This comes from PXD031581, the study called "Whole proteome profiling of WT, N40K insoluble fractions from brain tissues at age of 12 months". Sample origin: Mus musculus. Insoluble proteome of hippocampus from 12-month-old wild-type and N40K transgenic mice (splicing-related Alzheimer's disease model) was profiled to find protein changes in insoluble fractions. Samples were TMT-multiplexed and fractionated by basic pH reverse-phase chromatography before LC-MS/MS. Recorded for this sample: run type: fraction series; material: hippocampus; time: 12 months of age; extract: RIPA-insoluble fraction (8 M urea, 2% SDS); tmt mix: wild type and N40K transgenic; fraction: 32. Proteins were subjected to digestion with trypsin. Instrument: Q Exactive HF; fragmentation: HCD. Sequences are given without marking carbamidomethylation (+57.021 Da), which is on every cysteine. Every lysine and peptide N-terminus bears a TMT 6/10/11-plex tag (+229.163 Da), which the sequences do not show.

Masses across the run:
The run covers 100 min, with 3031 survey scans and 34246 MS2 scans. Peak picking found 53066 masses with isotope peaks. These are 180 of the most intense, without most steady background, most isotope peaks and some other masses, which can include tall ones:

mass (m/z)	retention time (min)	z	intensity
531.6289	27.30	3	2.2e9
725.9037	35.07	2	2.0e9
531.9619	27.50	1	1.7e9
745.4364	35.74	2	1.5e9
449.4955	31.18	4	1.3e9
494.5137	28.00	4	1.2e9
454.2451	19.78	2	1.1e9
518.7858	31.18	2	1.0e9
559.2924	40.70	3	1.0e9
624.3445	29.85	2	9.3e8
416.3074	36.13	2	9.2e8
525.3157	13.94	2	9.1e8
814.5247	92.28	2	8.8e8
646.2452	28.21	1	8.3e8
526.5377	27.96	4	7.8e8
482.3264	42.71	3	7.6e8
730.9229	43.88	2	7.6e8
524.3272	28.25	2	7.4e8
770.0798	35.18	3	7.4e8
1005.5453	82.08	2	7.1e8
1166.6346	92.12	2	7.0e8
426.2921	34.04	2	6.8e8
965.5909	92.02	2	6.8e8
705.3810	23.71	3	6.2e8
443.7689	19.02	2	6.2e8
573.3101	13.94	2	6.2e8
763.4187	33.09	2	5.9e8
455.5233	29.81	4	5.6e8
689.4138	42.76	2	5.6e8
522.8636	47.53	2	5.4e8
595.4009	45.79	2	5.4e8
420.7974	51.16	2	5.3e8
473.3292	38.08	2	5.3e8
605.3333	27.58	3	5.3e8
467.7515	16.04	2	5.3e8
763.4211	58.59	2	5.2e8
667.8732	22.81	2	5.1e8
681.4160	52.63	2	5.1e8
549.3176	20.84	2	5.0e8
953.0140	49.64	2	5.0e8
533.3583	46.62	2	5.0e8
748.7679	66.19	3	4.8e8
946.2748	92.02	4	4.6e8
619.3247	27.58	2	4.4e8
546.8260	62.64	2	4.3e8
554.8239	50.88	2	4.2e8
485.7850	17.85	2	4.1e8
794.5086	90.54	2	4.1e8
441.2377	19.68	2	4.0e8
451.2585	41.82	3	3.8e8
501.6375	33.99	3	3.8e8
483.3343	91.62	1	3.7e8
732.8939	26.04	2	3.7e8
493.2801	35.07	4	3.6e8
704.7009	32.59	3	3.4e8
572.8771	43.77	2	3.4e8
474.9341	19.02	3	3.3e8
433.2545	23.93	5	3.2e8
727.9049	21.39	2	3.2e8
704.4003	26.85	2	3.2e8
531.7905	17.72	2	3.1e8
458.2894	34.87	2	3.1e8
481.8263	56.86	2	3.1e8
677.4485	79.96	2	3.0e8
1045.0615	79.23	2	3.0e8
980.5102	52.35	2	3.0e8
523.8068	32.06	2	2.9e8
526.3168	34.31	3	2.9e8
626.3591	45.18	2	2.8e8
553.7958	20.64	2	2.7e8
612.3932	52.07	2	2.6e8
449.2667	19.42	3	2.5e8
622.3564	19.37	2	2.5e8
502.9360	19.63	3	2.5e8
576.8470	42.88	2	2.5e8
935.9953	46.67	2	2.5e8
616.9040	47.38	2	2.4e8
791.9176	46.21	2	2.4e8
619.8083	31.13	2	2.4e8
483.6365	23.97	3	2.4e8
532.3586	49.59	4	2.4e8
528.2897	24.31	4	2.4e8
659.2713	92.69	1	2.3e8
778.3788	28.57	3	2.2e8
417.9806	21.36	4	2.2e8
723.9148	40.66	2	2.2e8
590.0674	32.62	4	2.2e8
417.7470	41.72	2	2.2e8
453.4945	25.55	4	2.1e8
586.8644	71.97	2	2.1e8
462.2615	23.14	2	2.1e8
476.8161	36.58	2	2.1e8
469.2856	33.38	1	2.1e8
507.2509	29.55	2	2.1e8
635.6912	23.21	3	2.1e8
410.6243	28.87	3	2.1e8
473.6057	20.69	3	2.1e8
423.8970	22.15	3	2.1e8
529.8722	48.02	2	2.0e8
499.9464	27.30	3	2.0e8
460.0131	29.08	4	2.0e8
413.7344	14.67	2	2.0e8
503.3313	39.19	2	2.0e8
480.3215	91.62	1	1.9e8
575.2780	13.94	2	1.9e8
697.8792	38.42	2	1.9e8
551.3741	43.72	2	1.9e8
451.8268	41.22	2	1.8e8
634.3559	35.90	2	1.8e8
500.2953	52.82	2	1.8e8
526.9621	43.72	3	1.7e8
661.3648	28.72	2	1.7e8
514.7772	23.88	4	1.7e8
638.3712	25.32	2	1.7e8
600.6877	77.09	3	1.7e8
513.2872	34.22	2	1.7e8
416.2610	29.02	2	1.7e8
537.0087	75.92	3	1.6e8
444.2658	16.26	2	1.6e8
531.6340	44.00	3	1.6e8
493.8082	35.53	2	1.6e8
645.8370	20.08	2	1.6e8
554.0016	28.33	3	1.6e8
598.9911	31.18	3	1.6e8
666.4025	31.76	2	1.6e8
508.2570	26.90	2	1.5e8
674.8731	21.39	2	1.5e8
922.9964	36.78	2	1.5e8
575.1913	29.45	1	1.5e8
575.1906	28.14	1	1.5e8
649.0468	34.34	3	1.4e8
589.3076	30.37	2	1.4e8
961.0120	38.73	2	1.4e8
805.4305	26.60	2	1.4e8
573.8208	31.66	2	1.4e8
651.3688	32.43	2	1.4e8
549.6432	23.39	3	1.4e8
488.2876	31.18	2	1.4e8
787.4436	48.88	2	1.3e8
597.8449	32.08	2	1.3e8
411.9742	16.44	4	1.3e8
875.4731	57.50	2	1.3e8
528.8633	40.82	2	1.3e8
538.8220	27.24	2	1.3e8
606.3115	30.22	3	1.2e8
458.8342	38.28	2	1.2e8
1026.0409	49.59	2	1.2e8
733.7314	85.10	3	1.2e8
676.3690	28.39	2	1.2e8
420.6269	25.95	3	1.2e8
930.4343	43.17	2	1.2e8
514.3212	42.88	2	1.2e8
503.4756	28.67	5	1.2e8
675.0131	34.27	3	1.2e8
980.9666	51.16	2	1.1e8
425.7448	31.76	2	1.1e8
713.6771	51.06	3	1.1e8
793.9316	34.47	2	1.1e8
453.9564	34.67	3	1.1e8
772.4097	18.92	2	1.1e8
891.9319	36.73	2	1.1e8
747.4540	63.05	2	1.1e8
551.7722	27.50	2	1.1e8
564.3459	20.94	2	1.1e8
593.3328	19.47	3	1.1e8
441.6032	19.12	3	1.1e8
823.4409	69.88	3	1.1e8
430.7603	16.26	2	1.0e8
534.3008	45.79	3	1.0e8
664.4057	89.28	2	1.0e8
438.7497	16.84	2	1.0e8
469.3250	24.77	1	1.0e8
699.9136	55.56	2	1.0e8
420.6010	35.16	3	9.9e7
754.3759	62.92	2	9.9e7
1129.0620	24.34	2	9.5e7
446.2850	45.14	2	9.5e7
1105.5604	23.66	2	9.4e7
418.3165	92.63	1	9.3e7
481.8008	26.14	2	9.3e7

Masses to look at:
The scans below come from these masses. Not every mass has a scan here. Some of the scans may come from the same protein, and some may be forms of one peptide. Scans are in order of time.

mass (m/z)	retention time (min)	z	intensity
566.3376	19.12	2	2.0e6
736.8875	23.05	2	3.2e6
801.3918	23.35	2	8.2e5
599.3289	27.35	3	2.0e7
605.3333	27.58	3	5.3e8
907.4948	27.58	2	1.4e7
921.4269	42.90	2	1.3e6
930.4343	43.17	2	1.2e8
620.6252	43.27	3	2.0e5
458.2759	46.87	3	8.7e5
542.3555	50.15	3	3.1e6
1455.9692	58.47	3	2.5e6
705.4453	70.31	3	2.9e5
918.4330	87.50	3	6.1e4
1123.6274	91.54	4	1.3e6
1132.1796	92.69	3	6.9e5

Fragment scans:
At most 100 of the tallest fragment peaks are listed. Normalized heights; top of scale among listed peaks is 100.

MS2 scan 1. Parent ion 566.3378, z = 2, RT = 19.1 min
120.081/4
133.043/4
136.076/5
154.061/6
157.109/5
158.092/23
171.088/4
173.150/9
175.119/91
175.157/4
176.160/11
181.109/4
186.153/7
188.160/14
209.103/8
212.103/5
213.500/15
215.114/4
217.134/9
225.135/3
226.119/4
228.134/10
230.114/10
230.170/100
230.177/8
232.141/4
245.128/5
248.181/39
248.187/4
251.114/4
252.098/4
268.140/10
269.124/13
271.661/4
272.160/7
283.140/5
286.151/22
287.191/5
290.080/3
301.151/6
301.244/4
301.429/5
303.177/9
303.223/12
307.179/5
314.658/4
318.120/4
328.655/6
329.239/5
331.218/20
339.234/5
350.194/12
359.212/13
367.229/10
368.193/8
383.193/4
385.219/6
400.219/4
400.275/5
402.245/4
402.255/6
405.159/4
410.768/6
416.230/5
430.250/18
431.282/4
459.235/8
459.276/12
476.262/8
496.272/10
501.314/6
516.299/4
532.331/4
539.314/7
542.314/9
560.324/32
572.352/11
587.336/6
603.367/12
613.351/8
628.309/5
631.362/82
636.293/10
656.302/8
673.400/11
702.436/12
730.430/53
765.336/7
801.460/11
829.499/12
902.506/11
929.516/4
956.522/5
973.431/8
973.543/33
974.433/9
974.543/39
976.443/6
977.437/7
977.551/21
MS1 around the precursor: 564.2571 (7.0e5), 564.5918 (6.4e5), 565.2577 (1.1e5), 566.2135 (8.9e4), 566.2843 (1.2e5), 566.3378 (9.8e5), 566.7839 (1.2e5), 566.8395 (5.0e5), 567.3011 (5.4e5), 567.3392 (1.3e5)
Proposed peptide: TQTAVVQR (prob. 99%)
Protein: Flotillin-2 (Flot2, Q60634)
Annotated peaks: 157.109 (y1-H2O+), 158.092 (y1-NH3+), 175.119 (y1+), 230.170 (whole tag), 272.160 (internal TAV), 283.140 (internal QTA-H2O), 286.151 (y2-NH3+), 301.151 (internal QTA), 303.177 (y2+), 303.223 (a1+), 331.218 (b1+), 385.219 (y3-NH3+), 400.219 (internal QTAV), 402.245 (y3+), 431.282 (a2+), 459.276 (b2+), 501.314 (y4+), 532.331 (a3+), 542.314 (b3-H2O+), 560.324 (b3+), 572.352 (y5+), 603.367 (a4+), 613.351 (b4-H2O+), 631.362 (b4+), 673.400 (y6+), 702.436 (a5+), 730.430 (b5+), 801.460 (y7+), 829.499 (b6+)

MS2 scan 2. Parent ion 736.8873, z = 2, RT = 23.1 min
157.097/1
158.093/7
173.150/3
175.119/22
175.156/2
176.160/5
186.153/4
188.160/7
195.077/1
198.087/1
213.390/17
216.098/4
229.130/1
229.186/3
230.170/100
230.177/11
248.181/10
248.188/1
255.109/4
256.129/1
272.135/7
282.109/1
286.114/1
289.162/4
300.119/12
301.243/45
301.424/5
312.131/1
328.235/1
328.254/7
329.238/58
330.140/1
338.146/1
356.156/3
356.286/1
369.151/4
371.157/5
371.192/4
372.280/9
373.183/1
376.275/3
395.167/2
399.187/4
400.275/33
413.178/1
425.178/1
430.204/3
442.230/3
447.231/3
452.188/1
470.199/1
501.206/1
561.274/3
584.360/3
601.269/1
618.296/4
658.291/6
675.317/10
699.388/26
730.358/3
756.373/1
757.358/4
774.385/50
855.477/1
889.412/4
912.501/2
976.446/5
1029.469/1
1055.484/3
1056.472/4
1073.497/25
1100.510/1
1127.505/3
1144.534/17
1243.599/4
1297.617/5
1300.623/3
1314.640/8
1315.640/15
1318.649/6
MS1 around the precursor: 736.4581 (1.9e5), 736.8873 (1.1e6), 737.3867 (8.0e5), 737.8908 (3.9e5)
Proposed peptide: VAPSDVGGGGGTNR (prob. 99%)
Protein: Contactin-1 (Cntn1, P12960)
Annotated peaks: 157.097 (internal VG), 158.093 (y1-NH3+), 175.119 (y1+), 198.087 (internal TN-H2O), 216.098 (internal TN), 230.170 (whole tag), 256.129 (internal APS), 272.135 (y2-NH3+), 282.109 (internal PSD-H2O), 289.162 (y2+), 300.119 (internal PSD), 301.243 (a1+), 329.238 (b1+), 330.140 (internal GGTN), 371.157 (internal APSD), 372.280 (a2+), 373.183 (y3-NH3+), 399.187 (internal PSDV), 400.275 (b2+), 430.204 (y4-NH3+), 447.231 (y4+), 561.274 (y6+), 584.360 (b4+), 601.269 (y7-NH3+), 618.296 (y7+), 658.291 (y8-NH3+), 675.317 (y8+), 699.388 (b5+), 756.373 (y9-H2O+), 757.358 (y9-NH3+), 774.385 (y9+), 855.477 (b7+), 889.412 (y10+), 912.501 (b8+), 976.446 (y11+), 1055.484 (y12-H2O+), 1056.472 (y12-NH3+), 1073.497 (y12+), 1127.505 (y13-NH3+), 1144.534 (y13+)

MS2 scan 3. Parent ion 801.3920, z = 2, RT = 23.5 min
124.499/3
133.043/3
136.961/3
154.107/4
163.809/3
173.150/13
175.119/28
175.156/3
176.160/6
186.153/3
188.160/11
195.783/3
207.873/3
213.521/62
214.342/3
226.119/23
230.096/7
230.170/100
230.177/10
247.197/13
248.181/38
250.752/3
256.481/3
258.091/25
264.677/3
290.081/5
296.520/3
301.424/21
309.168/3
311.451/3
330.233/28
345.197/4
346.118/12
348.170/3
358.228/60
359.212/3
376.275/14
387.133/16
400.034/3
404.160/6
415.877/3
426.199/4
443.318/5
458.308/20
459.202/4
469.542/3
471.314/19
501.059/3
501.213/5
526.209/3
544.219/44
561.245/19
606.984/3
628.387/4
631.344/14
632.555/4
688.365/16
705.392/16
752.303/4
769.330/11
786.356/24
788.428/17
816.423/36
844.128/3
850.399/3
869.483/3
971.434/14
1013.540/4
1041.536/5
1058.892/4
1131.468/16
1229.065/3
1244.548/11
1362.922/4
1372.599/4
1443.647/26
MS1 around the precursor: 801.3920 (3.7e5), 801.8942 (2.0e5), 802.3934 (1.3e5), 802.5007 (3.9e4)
Proposed peptide: QICGQPQPCER (prob. 99%)
Protein: Zinc finger CCCH-type antiviral protein 1 (Zc3hav1, Q3UPF5)
Annotated peaks: 133.043 (Imm-C(cam)), 175.119 (y1+), 230.170 (whole tag), 330.233 (a1+), 346.118 (internal CGQ), 358.228 (b1+), 387.133 (internal PCE), 443.318 (a2+), 459.202 (internal ICGQ), 471.314 (b2+), 544.219 (y4-NH3+), 561.245 (y4+), 631.344 (b3+), 688.365 (b4+), 769.330 (y6-NH3+), 786.356 (y6+), 788.428 (a5+), 816.423 (b5+), 971.434 (y8+), 1013.540 (a7+), 1041.536 (b7+), 1131.468 (y9+), 1244.548 (y10+)

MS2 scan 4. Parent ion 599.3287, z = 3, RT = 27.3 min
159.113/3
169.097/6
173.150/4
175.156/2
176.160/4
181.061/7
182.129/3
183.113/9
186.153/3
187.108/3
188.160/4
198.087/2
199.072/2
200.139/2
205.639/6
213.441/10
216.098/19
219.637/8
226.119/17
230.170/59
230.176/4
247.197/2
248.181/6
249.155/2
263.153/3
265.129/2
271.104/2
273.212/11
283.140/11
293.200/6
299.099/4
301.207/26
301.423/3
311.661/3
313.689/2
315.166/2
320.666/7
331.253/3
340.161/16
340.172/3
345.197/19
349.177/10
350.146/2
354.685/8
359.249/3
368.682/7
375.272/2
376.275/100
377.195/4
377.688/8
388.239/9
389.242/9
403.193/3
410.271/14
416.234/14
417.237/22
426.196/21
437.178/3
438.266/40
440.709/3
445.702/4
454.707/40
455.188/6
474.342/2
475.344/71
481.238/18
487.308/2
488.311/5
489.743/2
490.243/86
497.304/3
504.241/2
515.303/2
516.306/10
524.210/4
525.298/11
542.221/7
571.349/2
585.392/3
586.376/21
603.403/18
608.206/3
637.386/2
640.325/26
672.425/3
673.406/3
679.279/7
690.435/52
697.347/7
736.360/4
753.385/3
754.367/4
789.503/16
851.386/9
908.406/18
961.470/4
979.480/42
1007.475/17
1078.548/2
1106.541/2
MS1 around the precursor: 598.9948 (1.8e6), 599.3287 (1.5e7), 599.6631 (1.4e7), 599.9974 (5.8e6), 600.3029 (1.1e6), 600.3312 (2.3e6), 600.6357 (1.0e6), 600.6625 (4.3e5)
Proposed peptide: AHSDGGD[Dehydrated]GVVSQVK (prob. 90%)
Protein: Contactin-1 (Cntn1, P12960)
Annotated peaks: 159.113 (internal VS-CO), 169.097 (internal VS-H2O), 187.108 (internal VS), 198.087 (internal SQ-H2O), 216.098 (internal SQ), 219.637 (b2++), 230.170 (whole tag), 263.153 (b3++), 273.212 (a1+), 301.207 (b1+), 311.661 (b4-H2O++), 315.166 (internal VSQ), 320.666 (b4++), 340.172 (b5-H2O++), 349.177 (b5++), 359.249 (y1-NH3+), 368.682 (b6-H2O++), 376.275 (y1+), 377.688 (b6++), 410.271 (a2+), 426.196 (b7++), 438.266 (b2+), 445.702 (b8-H2O++), 454.707 (b8++), 475.344 (y2+), 497.304 (a3+), 504.241 (b9++), 525.298 (b3+), 585.392 (y3-H2O+), 586.376 (y3-NH3+), 603.403 (y3+), 640.325 (b4+), 672.425 (y4-H2O+), 673.406 (y4-NH3+), 690.435 (y4+), 697.347 (b5+), 736.360 (b6-H2O+), 754.367 (b6+), 789.503 (y5+), 851.386 (b7+), 908.406 (b8+), 979.480 (a9+), 1007.475 (b9+), 1078.548 (a10+), 1106.541 (b10+)

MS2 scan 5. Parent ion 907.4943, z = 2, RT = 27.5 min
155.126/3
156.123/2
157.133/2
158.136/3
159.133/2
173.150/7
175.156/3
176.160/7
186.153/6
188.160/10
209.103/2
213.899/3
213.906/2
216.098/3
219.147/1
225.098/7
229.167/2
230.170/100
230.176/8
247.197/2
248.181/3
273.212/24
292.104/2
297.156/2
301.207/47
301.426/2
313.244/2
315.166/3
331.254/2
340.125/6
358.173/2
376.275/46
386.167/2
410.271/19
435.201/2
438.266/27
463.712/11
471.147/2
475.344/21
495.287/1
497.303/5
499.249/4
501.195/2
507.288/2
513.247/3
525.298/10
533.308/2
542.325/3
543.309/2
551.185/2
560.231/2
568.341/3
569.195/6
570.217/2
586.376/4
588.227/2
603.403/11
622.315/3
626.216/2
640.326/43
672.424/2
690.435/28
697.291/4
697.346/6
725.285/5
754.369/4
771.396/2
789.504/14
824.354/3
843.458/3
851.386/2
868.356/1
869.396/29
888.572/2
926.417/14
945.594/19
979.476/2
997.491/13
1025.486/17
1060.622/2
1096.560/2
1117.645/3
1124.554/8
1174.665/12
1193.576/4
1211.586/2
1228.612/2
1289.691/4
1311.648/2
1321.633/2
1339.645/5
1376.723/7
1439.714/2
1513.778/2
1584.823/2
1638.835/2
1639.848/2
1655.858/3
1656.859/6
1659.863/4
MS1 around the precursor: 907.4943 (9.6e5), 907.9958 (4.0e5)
Relative to scan 4, the neutral mass is about 18.01 Da heavier. The peaks in common include that scan's b4+, b5+, b6+, y1+, y2+, y3+, y4+ and y5+. Moved by the same mass, divided by the ion's charge: scan 4's b7+ to 869.396, b7++ to 435.201, b8+ to 926.417, b8++ to 463.712, b9+ to 1025.486.
Proposed peptide: AHSDGGDGVVSQVK (prob. 99%)
Protein: Contactin-1 (Cntn1, P12960)
Annotated peaks: 216.098 (internal SQ), 225.098 (internal HS), 230.170 (whole tag), 273.212 (a1+), 297.156 (internal VSQ-H2O), 301.207 (b1+), 315.166 (internal VSQ), 340.125 (internal HSD), 376.275 (y1+), 410.271 (a2+), 435.201 (b7++), 438.266 (b2+), 463.712 (b8++), 475.344 (y2+), 497.303 (a3+), 507.288 (b3-H2O+), 513.247 (b9++), 525.298 (b3+), 586.376 (y3-NH3+), 603.403 (y3+), 622.315 (b4-H2O+), 640.326 (b4+), 672.424 (y4-H2O+), 690.435 (y4+), 697.346 (b5+), 754.369 (b6+), 789.504 (y5+), 851.386 (b7-H2O+), 869.396 (b7+), 888.572 (y6+), 926.417 (b8+), 945.594 (y7+), 997.491 (a9+), 1025.486 (b9+), 1060.622 (y8+), 1096.560 (a10+), 1117.645 (y9+), 1124.554 (b10+), 1174.665 (y10+), 1193.576 (b11-H2O+), 1211.586 (b11+), 1289.691 (y11+), 1311.648 (a12+), 1321.633 (b12-H2O+), 1339.645 (b12+), 1376.723 (y12+), 1513.778 (y13+)

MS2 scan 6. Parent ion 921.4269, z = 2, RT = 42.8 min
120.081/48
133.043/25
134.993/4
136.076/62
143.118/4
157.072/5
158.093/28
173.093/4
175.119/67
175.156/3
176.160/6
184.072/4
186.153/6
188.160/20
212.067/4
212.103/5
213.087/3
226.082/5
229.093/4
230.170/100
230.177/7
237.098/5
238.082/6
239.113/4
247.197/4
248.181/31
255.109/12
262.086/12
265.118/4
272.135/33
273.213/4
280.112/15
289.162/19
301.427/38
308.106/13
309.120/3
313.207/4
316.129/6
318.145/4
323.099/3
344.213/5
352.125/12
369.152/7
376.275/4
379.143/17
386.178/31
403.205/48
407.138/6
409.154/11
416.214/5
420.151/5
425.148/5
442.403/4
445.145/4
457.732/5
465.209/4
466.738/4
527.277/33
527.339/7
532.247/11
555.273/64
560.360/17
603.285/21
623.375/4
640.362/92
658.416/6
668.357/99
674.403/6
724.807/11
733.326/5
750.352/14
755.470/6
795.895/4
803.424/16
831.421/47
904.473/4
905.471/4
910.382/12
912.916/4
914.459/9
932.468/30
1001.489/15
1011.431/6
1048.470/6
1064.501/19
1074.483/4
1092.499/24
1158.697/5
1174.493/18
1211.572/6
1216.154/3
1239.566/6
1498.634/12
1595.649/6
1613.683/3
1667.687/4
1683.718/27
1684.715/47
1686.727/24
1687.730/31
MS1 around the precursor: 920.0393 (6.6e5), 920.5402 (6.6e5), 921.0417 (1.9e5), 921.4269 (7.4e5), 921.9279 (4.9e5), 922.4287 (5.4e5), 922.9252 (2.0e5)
Proposed peptide: ND[Dehydrated]GGIYTCFAENNR (prob. 85%) or anything else (prob. 15%)
Protein: Contactin-1 (Cntn1, P12960)
Annotated peaks: 120.081 (Imm-F), 133.043 (Imm-C(cam)), 136.076 (Imm-Y), 158.093 (y1-NH3+), 175.119 (y1+), 212.067 (internal D[Dehydrated]GG), 229.093 (internal NN), 230.170 (whole tag), 262.086 (internal TC), 265.118 (internal YT), 272.135 (y2-NH3+), 280.112 (internal CF-CO), 289.162 (y2+), 308.106 (internal CF), 344.213 (b1+), 379.143 (internal CFA), 386.178 (y3-NH3+), 403.205 (y3+), 407.138 (internal YTC-H2O), 409.154 (internal TCF), 425.148 (internal YTC), 527.277 (a4+), 532.247 (y4+), 555.273 (b4+), 603.285 (y5+), 640.362 (a5+), 668.357 (b5+), 733.326 (y6-NH3+), 750.352 (y6+), 803.424 (a6+), 831.421 (b6+), 904.473 (a7+), 905.471 (a7+ 13C), 910.382 (y7+), 912.916 (p-NH3++), 914.459 (b7-H2O+), 932.468 (b7+), 1011.431 (y8+), 1064.501 (a8+), 1074.483 (b8-H2O+), 1092.499 (b8+), 1174.493 (y9+), 1211.572 (a9+), 1239.566 (b9+), 1498.634 (y13+)

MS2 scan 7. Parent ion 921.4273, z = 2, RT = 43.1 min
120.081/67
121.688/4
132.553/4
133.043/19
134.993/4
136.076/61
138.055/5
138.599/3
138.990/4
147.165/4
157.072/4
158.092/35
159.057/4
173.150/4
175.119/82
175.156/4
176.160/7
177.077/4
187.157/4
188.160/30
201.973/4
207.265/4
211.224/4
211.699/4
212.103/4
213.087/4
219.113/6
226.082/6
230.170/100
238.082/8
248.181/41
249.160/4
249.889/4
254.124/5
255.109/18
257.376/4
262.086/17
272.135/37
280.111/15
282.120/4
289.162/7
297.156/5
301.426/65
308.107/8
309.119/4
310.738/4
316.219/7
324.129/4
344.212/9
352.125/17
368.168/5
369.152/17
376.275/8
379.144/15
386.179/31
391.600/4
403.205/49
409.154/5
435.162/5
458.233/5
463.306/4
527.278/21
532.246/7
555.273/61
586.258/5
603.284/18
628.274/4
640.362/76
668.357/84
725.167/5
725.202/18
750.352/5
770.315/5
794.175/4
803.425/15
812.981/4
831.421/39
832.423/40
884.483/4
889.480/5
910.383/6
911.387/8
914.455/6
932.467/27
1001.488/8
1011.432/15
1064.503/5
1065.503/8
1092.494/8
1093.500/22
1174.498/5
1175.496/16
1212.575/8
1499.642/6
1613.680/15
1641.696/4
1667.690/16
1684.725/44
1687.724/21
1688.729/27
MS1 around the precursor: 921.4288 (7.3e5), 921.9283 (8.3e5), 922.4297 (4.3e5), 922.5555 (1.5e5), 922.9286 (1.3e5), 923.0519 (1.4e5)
The same precursor as scan 6 and at about the same time. Shared peaks include that scan's y2+, y3+, y4+, y5+, y6+, y7+, y8+ and y9+.
Proposed peptide: ND[Dehydrated]GGIYTCFAENNR (prob. 85%) or anything else (prob. 15%)
Protein: Contactin-1 (Cntn1, P12960)
Annotated peaks: 120.081 (Imm-F), 133.043 (Imm-C(cam)), 136.076 (Imm-Y), 158.092 (y1-NH3+), 175.119 (y1+), 219.113 (internal FA), 230.170 (whole tag), 262.086 (internal TC), 272.135 (y2-NH3+), 280.111 (internal CF-CO), 289.162 (y2+), 308.107 (internal CF), 316.219 (a1+), 344.212 (b1+), 379.144 (internal CFA), 386.179 (y3-NH3+), 403.205 (y3+), 409.154 (internal TCF), 527.278 (a4+), 532.246 (y4+), 555.273 (b4+), 586.258 (y5-NH3+), 603.284 (y5+), 640.362 (a5+), 668.357 (b5+), 750.352 (y6+), 803.425 (a6+), 831.421 (b6+), 832.423 (b6+ 13C), 910.383 (y7+), 914.455 (b7-H2O+), 932.467 (b7+), 1011.432 (y8+), 1064.503 (a8+), 1092.494 (b8+), 1174.498 (y9+)

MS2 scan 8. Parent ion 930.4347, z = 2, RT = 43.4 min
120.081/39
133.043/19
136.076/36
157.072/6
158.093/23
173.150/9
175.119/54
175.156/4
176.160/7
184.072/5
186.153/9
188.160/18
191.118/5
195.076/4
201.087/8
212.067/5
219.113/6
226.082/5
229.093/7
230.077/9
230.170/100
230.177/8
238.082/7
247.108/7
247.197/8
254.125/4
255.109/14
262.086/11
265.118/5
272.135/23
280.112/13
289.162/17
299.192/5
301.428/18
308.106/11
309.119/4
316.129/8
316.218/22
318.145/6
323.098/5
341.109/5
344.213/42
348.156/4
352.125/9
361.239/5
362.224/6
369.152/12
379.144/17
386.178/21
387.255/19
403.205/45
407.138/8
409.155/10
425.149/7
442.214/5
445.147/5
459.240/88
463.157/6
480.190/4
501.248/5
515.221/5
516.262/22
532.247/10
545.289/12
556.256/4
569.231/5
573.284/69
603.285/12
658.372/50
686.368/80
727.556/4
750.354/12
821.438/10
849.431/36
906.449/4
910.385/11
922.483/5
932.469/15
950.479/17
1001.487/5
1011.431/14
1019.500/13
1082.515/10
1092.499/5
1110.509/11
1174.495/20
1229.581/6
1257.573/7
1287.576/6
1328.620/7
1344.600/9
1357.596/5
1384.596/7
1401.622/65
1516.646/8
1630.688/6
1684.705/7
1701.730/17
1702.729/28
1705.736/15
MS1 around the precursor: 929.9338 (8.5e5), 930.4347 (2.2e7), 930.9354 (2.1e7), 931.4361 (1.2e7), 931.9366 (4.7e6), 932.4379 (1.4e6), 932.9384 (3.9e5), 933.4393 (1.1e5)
Against scan 7, this peptide measures about 18.01 Da heavier. Recurring here: that scan's y2+, y3+, y4+, y5+, y6+, y7+, y8+ and y9+. Moved by the same mass: scan 7's b4+ to 573.284, b5+ to 686.368, b6+ to 849.431, b7+ to 950.479, b8+ to 1110.509.
Proposed peptide: NDGGIYTCFAENNR (prob. 99%)
Protein: Contactin-1 (Cntn1, P12960)
Annotated peaks: 120.081 (Imm-F), 133.043 (Imm-C(cam)), 136.076 (Imm-Y), 158.093 (y1-NH3+), 175.119 (y1+), 191.118 (internal FA-CO), 201.087 (internal AE), 219.113 (internal FA), 229.093 (internal NN), 230.077 (internal DGG), 230.170 (whole tag), 247.108 (internal YT-H2O), 262.086 (internal TC), 265.118 (internal YT), 272.135 (y2-NH3+), 280.112 (internal CF-CO), 289.162 (y2+), 308.106 (internal CF), 316.218 (a1+), 344.213 (b1+), 348.156 (internal FAE), 379.144 (internal CFA), 386.178 (y3-NH3+), 403.205 (y3+), 407.138 (internal YTC-H2O), 409.155 (internal TCF), 425.149 (internal YTC), 442.214 (b2-NH3+), 459.240 (b2+), 480.190 (internal TCFA), 515.221 (y4-NH3+), 516.262 (b3+), 532.247 (y4+), 545.289 (a4+), 556.256 (b4-NH3+), 573.284 (b4+), 603.285 (y5+), 658.372 (a5+), 686.368 (b5+), 750.354 (y6+), 821.438 (a6+), 849.431 (b6+), 910.385 (y7+), 922.483 (a7+), 932.469 (b7-H2O+), 950.479 (b7+), 1011.431 (y8+), 1082.515 (a8+), 1092.499 (b8-H2O+), 1110.509 (b8+), 1174.495 (y9+), 1229.581 (a9+), 1257.573 (b9+), 1287.576 (y10+), 1328.620 (b10+), 1344.600 (y11+), 1384.596 (y12-NH3+), 1401.622 (y12+), 1516.646 (y13+)

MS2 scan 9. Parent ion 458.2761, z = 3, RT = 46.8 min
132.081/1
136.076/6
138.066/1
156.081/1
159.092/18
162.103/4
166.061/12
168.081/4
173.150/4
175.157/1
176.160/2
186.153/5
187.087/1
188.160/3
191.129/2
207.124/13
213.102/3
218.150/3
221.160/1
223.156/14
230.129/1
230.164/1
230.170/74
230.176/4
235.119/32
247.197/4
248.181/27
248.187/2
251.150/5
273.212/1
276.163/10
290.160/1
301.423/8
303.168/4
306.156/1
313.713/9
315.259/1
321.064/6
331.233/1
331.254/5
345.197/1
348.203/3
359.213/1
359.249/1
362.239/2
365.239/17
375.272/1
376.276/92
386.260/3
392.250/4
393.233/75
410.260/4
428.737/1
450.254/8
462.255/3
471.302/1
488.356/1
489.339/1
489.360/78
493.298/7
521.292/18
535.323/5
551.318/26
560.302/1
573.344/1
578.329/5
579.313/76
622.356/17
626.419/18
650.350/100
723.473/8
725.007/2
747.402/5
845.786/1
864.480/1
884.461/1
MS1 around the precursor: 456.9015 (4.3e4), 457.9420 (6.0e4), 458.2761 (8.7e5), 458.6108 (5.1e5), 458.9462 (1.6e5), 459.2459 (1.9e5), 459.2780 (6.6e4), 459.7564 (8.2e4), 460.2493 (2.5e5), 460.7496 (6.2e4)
Proposed peptide: YWAPHIK (prob. 99%)
Protein: RNA helicase aquarius (Aqr, Q8CFQ3)
Annotated peaks: 136.076 (Imm-Y), 159.092 (Imm-W), 207.124 (internal PH-CO), 223.156 (internal HI-CO), 230.170 (whole tag), 235.119 (internal PH), 251.150 (internal HI), 306.156 (internal APH), 313.713 (y3++), 348.203 (internal PHI), 359.249 (y1-NH3+), 362.239 (y4++), 365.239 (a1+), 376.276 (y1+), 393.233 (b1+), 489.360 (y2+), 551.318 (a2+), 579.313 (b2+), 622.356 (a3+), 626.419 (y3+), 650.350 (b3+), 723.473 (y4+), 747.402 (b4+), 884.461 (b5+)

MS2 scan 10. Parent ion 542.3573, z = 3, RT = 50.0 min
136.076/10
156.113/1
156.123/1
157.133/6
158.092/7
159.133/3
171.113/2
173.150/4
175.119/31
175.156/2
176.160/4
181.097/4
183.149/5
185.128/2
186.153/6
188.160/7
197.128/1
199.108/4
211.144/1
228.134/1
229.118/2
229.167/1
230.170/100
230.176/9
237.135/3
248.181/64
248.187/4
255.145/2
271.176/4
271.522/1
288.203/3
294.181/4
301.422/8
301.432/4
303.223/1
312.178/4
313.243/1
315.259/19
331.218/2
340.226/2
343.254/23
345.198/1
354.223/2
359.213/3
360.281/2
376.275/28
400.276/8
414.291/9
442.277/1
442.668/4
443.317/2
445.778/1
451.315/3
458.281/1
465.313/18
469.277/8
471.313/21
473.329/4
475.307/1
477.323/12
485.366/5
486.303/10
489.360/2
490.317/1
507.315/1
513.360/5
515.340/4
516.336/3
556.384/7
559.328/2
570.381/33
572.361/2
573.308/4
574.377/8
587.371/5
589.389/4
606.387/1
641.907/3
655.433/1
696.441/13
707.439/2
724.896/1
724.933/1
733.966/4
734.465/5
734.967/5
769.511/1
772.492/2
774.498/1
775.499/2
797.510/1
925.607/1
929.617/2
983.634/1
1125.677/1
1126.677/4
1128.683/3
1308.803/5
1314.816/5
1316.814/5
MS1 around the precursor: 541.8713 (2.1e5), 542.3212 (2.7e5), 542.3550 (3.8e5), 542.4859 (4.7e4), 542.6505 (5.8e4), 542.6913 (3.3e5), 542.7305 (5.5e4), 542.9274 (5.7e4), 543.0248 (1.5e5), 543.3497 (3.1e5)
Proposed peptide: IATGKPIPTIR (prob. 99%)
Protein: Contactin-1 (Cntn1, P12960)
Annotated peaks: 158.092 (y1-NH3+), 175.119 (y1+), 230.170 (whole tag), 271.176 (y2-NH3+), 288.203 (y2+), 315.259 (a1+), 343.254 (b1+), 414.291 (b2+), 465.313 (b5++), 469.277 (y4-NH3+), 486.303 (y4+), 515.340 (b3+), 516.336 (internal TGK), 570.381 (b7++), 572.361 (b4+), 587.371 (internal ATGK), 606.387 (y9++), 641.907 (y10++), 696.441 (y6+), 929.617 (b5+)

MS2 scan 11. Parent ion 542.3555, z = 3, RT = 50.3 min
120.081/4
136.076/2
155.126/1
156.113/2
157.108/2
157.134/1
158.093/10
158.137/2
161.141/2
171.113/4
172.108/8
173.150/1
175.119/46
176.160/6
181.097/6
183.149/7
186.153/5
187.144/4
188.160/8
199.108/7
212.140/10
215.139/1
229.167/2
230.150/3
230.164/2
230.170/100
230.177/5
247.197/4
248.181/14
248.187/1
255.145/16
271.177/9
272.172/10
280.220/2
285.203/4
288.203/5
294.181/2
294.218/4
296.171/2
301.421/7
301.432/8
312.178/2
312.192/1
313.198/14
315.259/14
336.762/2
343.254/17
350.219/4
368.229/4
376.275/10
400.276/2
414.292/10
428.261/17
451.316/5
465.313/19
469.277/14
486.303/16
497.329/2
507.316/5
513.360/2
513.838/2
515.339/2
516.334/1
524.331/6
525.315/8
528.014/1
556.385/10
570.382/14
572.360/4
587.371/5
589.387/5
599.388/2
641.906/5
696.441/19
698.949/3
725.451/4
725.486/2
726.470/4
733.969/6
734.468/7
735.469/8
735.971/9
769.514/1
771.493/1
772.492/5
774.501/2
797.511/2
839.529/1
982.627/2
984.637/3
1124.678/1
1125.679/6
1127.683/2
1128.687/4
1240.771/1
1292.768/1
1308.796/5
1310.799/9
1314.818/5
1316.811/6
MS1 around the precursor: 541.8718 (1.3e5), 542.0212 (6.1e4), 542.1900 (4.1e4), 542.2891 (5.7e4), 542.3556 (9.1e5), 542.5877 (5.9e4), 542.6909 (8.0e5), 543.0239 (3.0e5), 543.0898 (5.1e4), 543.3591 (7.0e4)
The same precursor as scan 10 and at about the same time. Shared peaks include that scan's b4+, b5++, b7++, y1+, y2+, y4+, y6+ and y10++.
Proposed peptide: IATGKPIPTIR (prob. 99%)
Protein: Contactin-1 (Cntn1, P12960)
Annotated peaks: 157.108 (y1-H2O+), 158.093 (y1-NH3+), 175.119 (y1+), 230.170 (whole tag), 271.177 (y2-NH3+), 288.203 (y2+), 294.181 (internal IPT-H2O), 312.192 (internal IPT), 315.259 (a1+), 343.254 (b1+), 414.292 (b2+), 465.313 (b5++), 469.277 (y4-NH3+), 486.303 (y4+), 497.329 (b3-H2O+), 513.838 (b6++), 515.339 (b3+), 516.334 (internal TGK), 570.382 (b7++), 572.360 (b4+), 587.371 (internal ATGK), 599.388 (y5+), 641.906 (y10++), 696.441 (y6+)

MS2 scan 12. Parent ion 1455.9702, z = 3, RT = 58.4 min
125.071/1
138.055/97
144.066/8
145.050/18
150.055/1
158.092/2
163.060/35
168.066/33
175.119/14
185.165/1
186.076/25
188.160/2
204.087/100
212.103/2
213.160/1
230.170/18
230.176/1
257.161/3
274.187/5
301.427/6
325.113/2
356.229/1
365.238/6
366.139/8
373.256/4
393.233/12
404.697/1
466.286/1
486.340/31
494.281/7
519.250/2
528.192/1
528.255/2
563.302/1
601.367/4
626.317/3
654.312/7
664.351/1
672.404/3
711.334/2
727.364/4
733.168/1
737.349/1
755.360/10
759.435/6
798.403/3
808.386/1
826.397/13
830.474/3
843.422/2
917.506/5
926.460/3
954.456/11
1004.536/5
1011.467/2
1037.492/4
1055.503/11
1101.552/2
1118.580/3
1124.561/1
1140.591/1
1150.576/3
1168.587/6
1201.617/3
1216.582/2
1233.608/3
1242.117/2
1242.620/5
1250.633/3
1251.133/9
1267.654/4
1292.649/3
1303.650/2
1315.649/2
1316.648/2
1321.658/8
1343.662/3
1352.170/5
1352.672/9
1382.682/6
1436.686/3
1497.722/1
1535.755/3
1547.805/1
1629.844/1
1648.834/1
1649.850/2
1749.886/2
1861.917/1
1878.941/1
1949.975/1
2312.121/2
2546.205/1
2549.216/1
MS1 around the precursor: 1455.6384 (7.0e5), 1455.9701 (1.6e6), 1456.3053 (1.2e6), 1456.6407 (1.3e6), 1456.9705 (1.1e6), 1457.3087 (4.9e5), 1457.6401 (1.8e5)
Proposed peptide: unknown

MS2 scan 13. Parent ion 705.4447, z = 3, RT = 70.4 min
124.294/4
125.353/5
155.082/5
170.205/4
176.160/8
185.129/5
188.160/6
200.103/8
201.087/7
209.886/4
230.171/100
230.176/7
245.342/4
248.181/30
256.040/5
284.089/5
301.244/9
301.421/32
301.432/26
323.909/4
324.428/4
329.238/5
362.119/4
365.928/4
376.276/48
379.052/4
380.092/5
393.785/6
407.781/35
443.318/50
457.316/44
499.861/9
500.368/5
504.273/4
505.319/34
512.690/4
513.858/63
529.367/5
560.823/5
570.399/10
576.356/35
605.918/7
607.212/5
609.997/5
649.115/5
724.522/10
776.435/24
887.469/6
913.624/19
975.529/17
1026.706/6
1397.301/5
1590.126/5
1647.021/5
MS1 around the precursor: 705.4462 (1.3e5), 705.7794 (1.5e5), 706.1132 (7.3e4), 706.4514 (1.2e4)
Proposed peptide: VKQVLLAQAEAEK (prob. 99%)
Protein: Flotillin-2 (Flot2, Q60634)
Annotated peaks: 185.129 (internal LA), 200.103 (internal AQ), 201.087 (internal AE), 230.171 (whole tag), 301.244 (a1+), 329.238 (b1+), 376.276 (y1+), 407.781 (b3++), 457.316 (b4++), 505.319 (y2+), 513.858 (b5++), 570.399 (b6++), 576.356 (y3+), 605.918 (b7++), 776.435 (y5+), 887.469 (y6-NH3+), 913.624 (b4+), 975.529 (y7+), 1026.706 (b5+)

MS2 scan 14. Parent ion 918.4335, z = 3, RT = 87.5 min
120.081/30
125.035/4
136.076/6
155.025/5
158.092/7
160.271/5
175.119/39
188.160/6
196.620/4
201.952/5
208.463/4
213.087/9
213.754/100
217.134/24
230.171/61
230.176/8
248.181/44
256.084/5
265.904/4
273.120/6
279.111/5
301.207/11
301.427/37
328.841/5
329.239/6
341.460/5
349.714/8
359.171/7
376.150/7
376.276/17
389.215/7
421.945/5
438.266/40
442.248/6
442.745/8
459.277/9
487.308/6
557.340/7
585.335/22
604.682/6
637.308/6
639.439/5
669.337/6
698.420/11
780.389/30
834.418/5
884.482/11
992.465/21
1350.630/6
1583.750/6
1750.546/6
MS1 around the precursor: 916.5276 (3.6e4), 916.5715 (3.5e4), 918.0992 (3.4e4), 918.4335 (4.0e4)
Proposed peptide: AHFLADMEEEPFNPDYVEVDR via the M+1 peak (prob. 99%)
Protein: Chromodomain-helicase-DNA-binding protein 9 (Chd9, Q8BYH8)
Annotated peaks: 120.081 (Imm-F), 136.076 (Imm-Y), 158.092 (y1-NH3+), 175.119 (y1+), 230.171 (whole tag), 273.120 (y2-NH3+), 301.207 (b1+), 349.714 (b4++), 359.171 (internal PFN), 376.150 (internal PDY), 389.215 (y3+), 438.266 (b2+), 442.745 (b6++), 557.340 (a3+), 585.335 (b3+), 637.308 (b9++), 698.420 (b4+), 780.389 (y6+), 884.482 (b6+), 992.465 (y8+), 1350.630 (y11+)

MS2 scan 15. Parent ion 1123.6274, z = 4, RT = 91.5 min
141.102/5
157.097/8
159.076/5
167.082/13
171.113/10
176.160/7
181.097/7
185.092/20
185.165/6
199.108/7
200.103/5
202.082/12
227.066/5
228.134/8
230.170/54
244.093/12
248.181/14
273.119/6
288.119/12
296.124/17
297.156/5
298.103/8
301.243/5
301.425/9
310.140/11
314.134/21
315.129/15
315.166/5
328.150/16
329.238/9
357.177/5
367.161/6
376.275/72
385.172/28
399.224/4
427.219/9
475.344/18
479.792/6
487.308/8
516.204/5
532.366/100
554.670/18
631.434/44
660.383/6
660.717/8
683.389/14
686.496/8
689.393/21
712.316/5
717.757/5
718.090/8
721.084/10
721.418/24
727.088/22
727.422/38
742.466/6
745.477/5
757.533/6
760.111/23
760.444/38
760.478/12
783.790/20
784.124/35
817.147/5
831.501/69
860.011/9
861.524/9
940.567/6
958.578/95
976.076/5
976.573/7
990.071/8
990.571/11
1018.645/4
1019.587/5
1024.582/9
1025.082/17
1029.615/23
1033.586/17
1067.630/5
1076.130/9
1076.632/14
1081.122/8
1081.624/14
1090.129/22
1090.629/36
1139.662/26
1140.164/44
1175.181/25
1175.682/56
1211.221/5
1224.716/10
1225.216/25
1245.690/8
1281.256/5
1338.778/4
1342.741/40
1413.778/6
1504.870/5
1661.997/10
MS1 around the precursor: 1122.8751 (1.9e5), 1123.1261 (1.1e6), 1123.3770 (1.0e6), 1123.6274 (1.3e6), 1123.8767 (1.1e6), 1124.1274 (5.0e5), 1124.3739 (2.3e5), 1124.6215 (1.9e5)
Proposed peptide: VKAFNNKGDGPYSLVAVINSAQDAPSEAPTEVGVK via the M+2 peak (prob. 75%) or VKAFNNKGDGPYSLVAVIN[Deamidated]SAQDAPSEAPTEVGVK via the M+1 peak (prob. 20%)
Protein: Contactin-1 (Cntn1, P12960)
Annotated peaks, taking the likeliest candidate: 157.097 (internal VG), 159.076 (internal SA), 167.082 (internal PS-H2O), 171.113 (internal VA), 181.097 (internal PT-H2O), 185.092 (internal PS), 199.108 (internal PT), 200.103 (internal AQ), 202.082 (internal NS), 228.134 (internal IN), 230.170 (whole tag), 244.093 (internal QD), 273.119 (internal NSA), 288.119 (internal SEA), 296.124 (internal PSE-H2O), 297.156 (internal INS-H2O), 301.243 (a1+), 310.140 (internal PTE-H2O), 314.134 (internal PSE), 315.129 (internal AQD), 315.166 (internal INS), 328.150 (internal PTE), 329.238 (b1+), 376.275 (y1+), 385.172 (internal APSE), 427.219 (internal PTEV), 475.344 (y2+), 479.792 (y7++), 532.366 (y3+), 554.670 (b9+++), 631.434 (y4+), 660.383 (b12+++), 660.717 (b12+++ 13C), 686.496 (b2+), 689.393 (b13+++), 727.088 (b14+++), 727.422 (b14+++ 13C), 742.466 (y5-H2O+), 745.477 (b7++), 757.533 (b3+), 760.111 (b15+++), 760.444 (b15+++ 13C), 760.478 (y5+), 783.790 (b16+++), 784.124 (b16+++ 13C), 831.501 (b9++), 860.011 (b10++), 861.524 (y6+), 940.567 (y7-H2O+), 958.578 (y7+), 990.071 (b12++), 990.571 (b12++ 13C), 1018.645 (b5+), 1024.582 (b13-H2O++), 1025.082 (b13-NH3++), 1029.615 (y8+), 1033.586 (b13++), 1081.122 (b14-H2O++), 1081.624 (b14-NH3++), 1090.129 (b14++), 1090.629 (b14++ 13C), 1139.662 (b15++), 1140.164 (b15++ 13C), 1175.181 (b16++), 1175.682 (b16++ 13C), 1224.716 (b17++), 1225.216 (b17++ 13C), 1245.690 (y10+), 1281.256 (b18++), 1342.741 (y11+), 1413.778 (y12+), 1661.997 (b9+)

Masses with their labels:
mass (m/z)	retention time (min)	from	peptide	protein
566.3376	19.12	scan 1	TQTAVVQR	Flot2
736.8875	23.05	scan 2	VAPSDVGGGGGTNR	Cntn1
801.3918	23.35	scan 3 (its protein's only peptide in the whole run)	QICGQPQPCER	Zc3hav1 (rests on one peptide)
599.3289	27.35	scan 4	AHSDGGD[Dehydrated]GVVSQVK	Cntn1
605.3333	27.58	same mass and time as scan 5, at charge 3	AHSDGGDGVVSQVK	Cntn1
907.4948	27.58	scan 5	AHSDGGDGVVSQVK	Cntn1
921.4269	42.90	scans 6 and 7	ND[Dehydrated]GGIYTCFAENNR	Cntn1
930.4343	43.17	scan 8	NDGGIYTCFAENNR	Cntn1
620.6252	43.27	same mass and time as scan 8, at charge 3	NDGGIYTCFAENNR	Cntn1
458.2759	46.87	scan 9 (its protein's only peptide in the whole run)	YWAPHIK	Aqr (rests on one peptide)
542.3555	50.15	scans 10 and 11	IATGKPIPTIR	Cntn1
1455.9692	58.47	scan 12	no label	-
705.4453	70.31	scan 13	VKQVLLAQAEAEK	Flot2
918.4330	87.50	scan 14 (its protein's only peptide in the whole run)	AHFLADMEEEPFNPDYVEVDR via the M+1 peak	Chd9 (rests on one peptide)
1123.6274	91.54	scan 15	VKAFNNKGDGPYSLVAVINSAQDAPSEAPTEVGVK via the M+2 peak (uncertain)	Cntn1
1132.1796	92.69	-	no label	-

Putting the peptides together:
- Scans 1 and 13: 2 peptides of Flotillin-2 (Flot2, Q60634). These scans cover residues 170-177 and 306-318 of its 428 residues.
- Scans 2, 4, 5, 6, 7, 8, 10, 11 and 15: 5 peptides of Contactin-1 (Cntn1, P12960). These scans cover residues 353-363, 477-490, 710-723, 786-820 and 980-993 of its 1020 residues.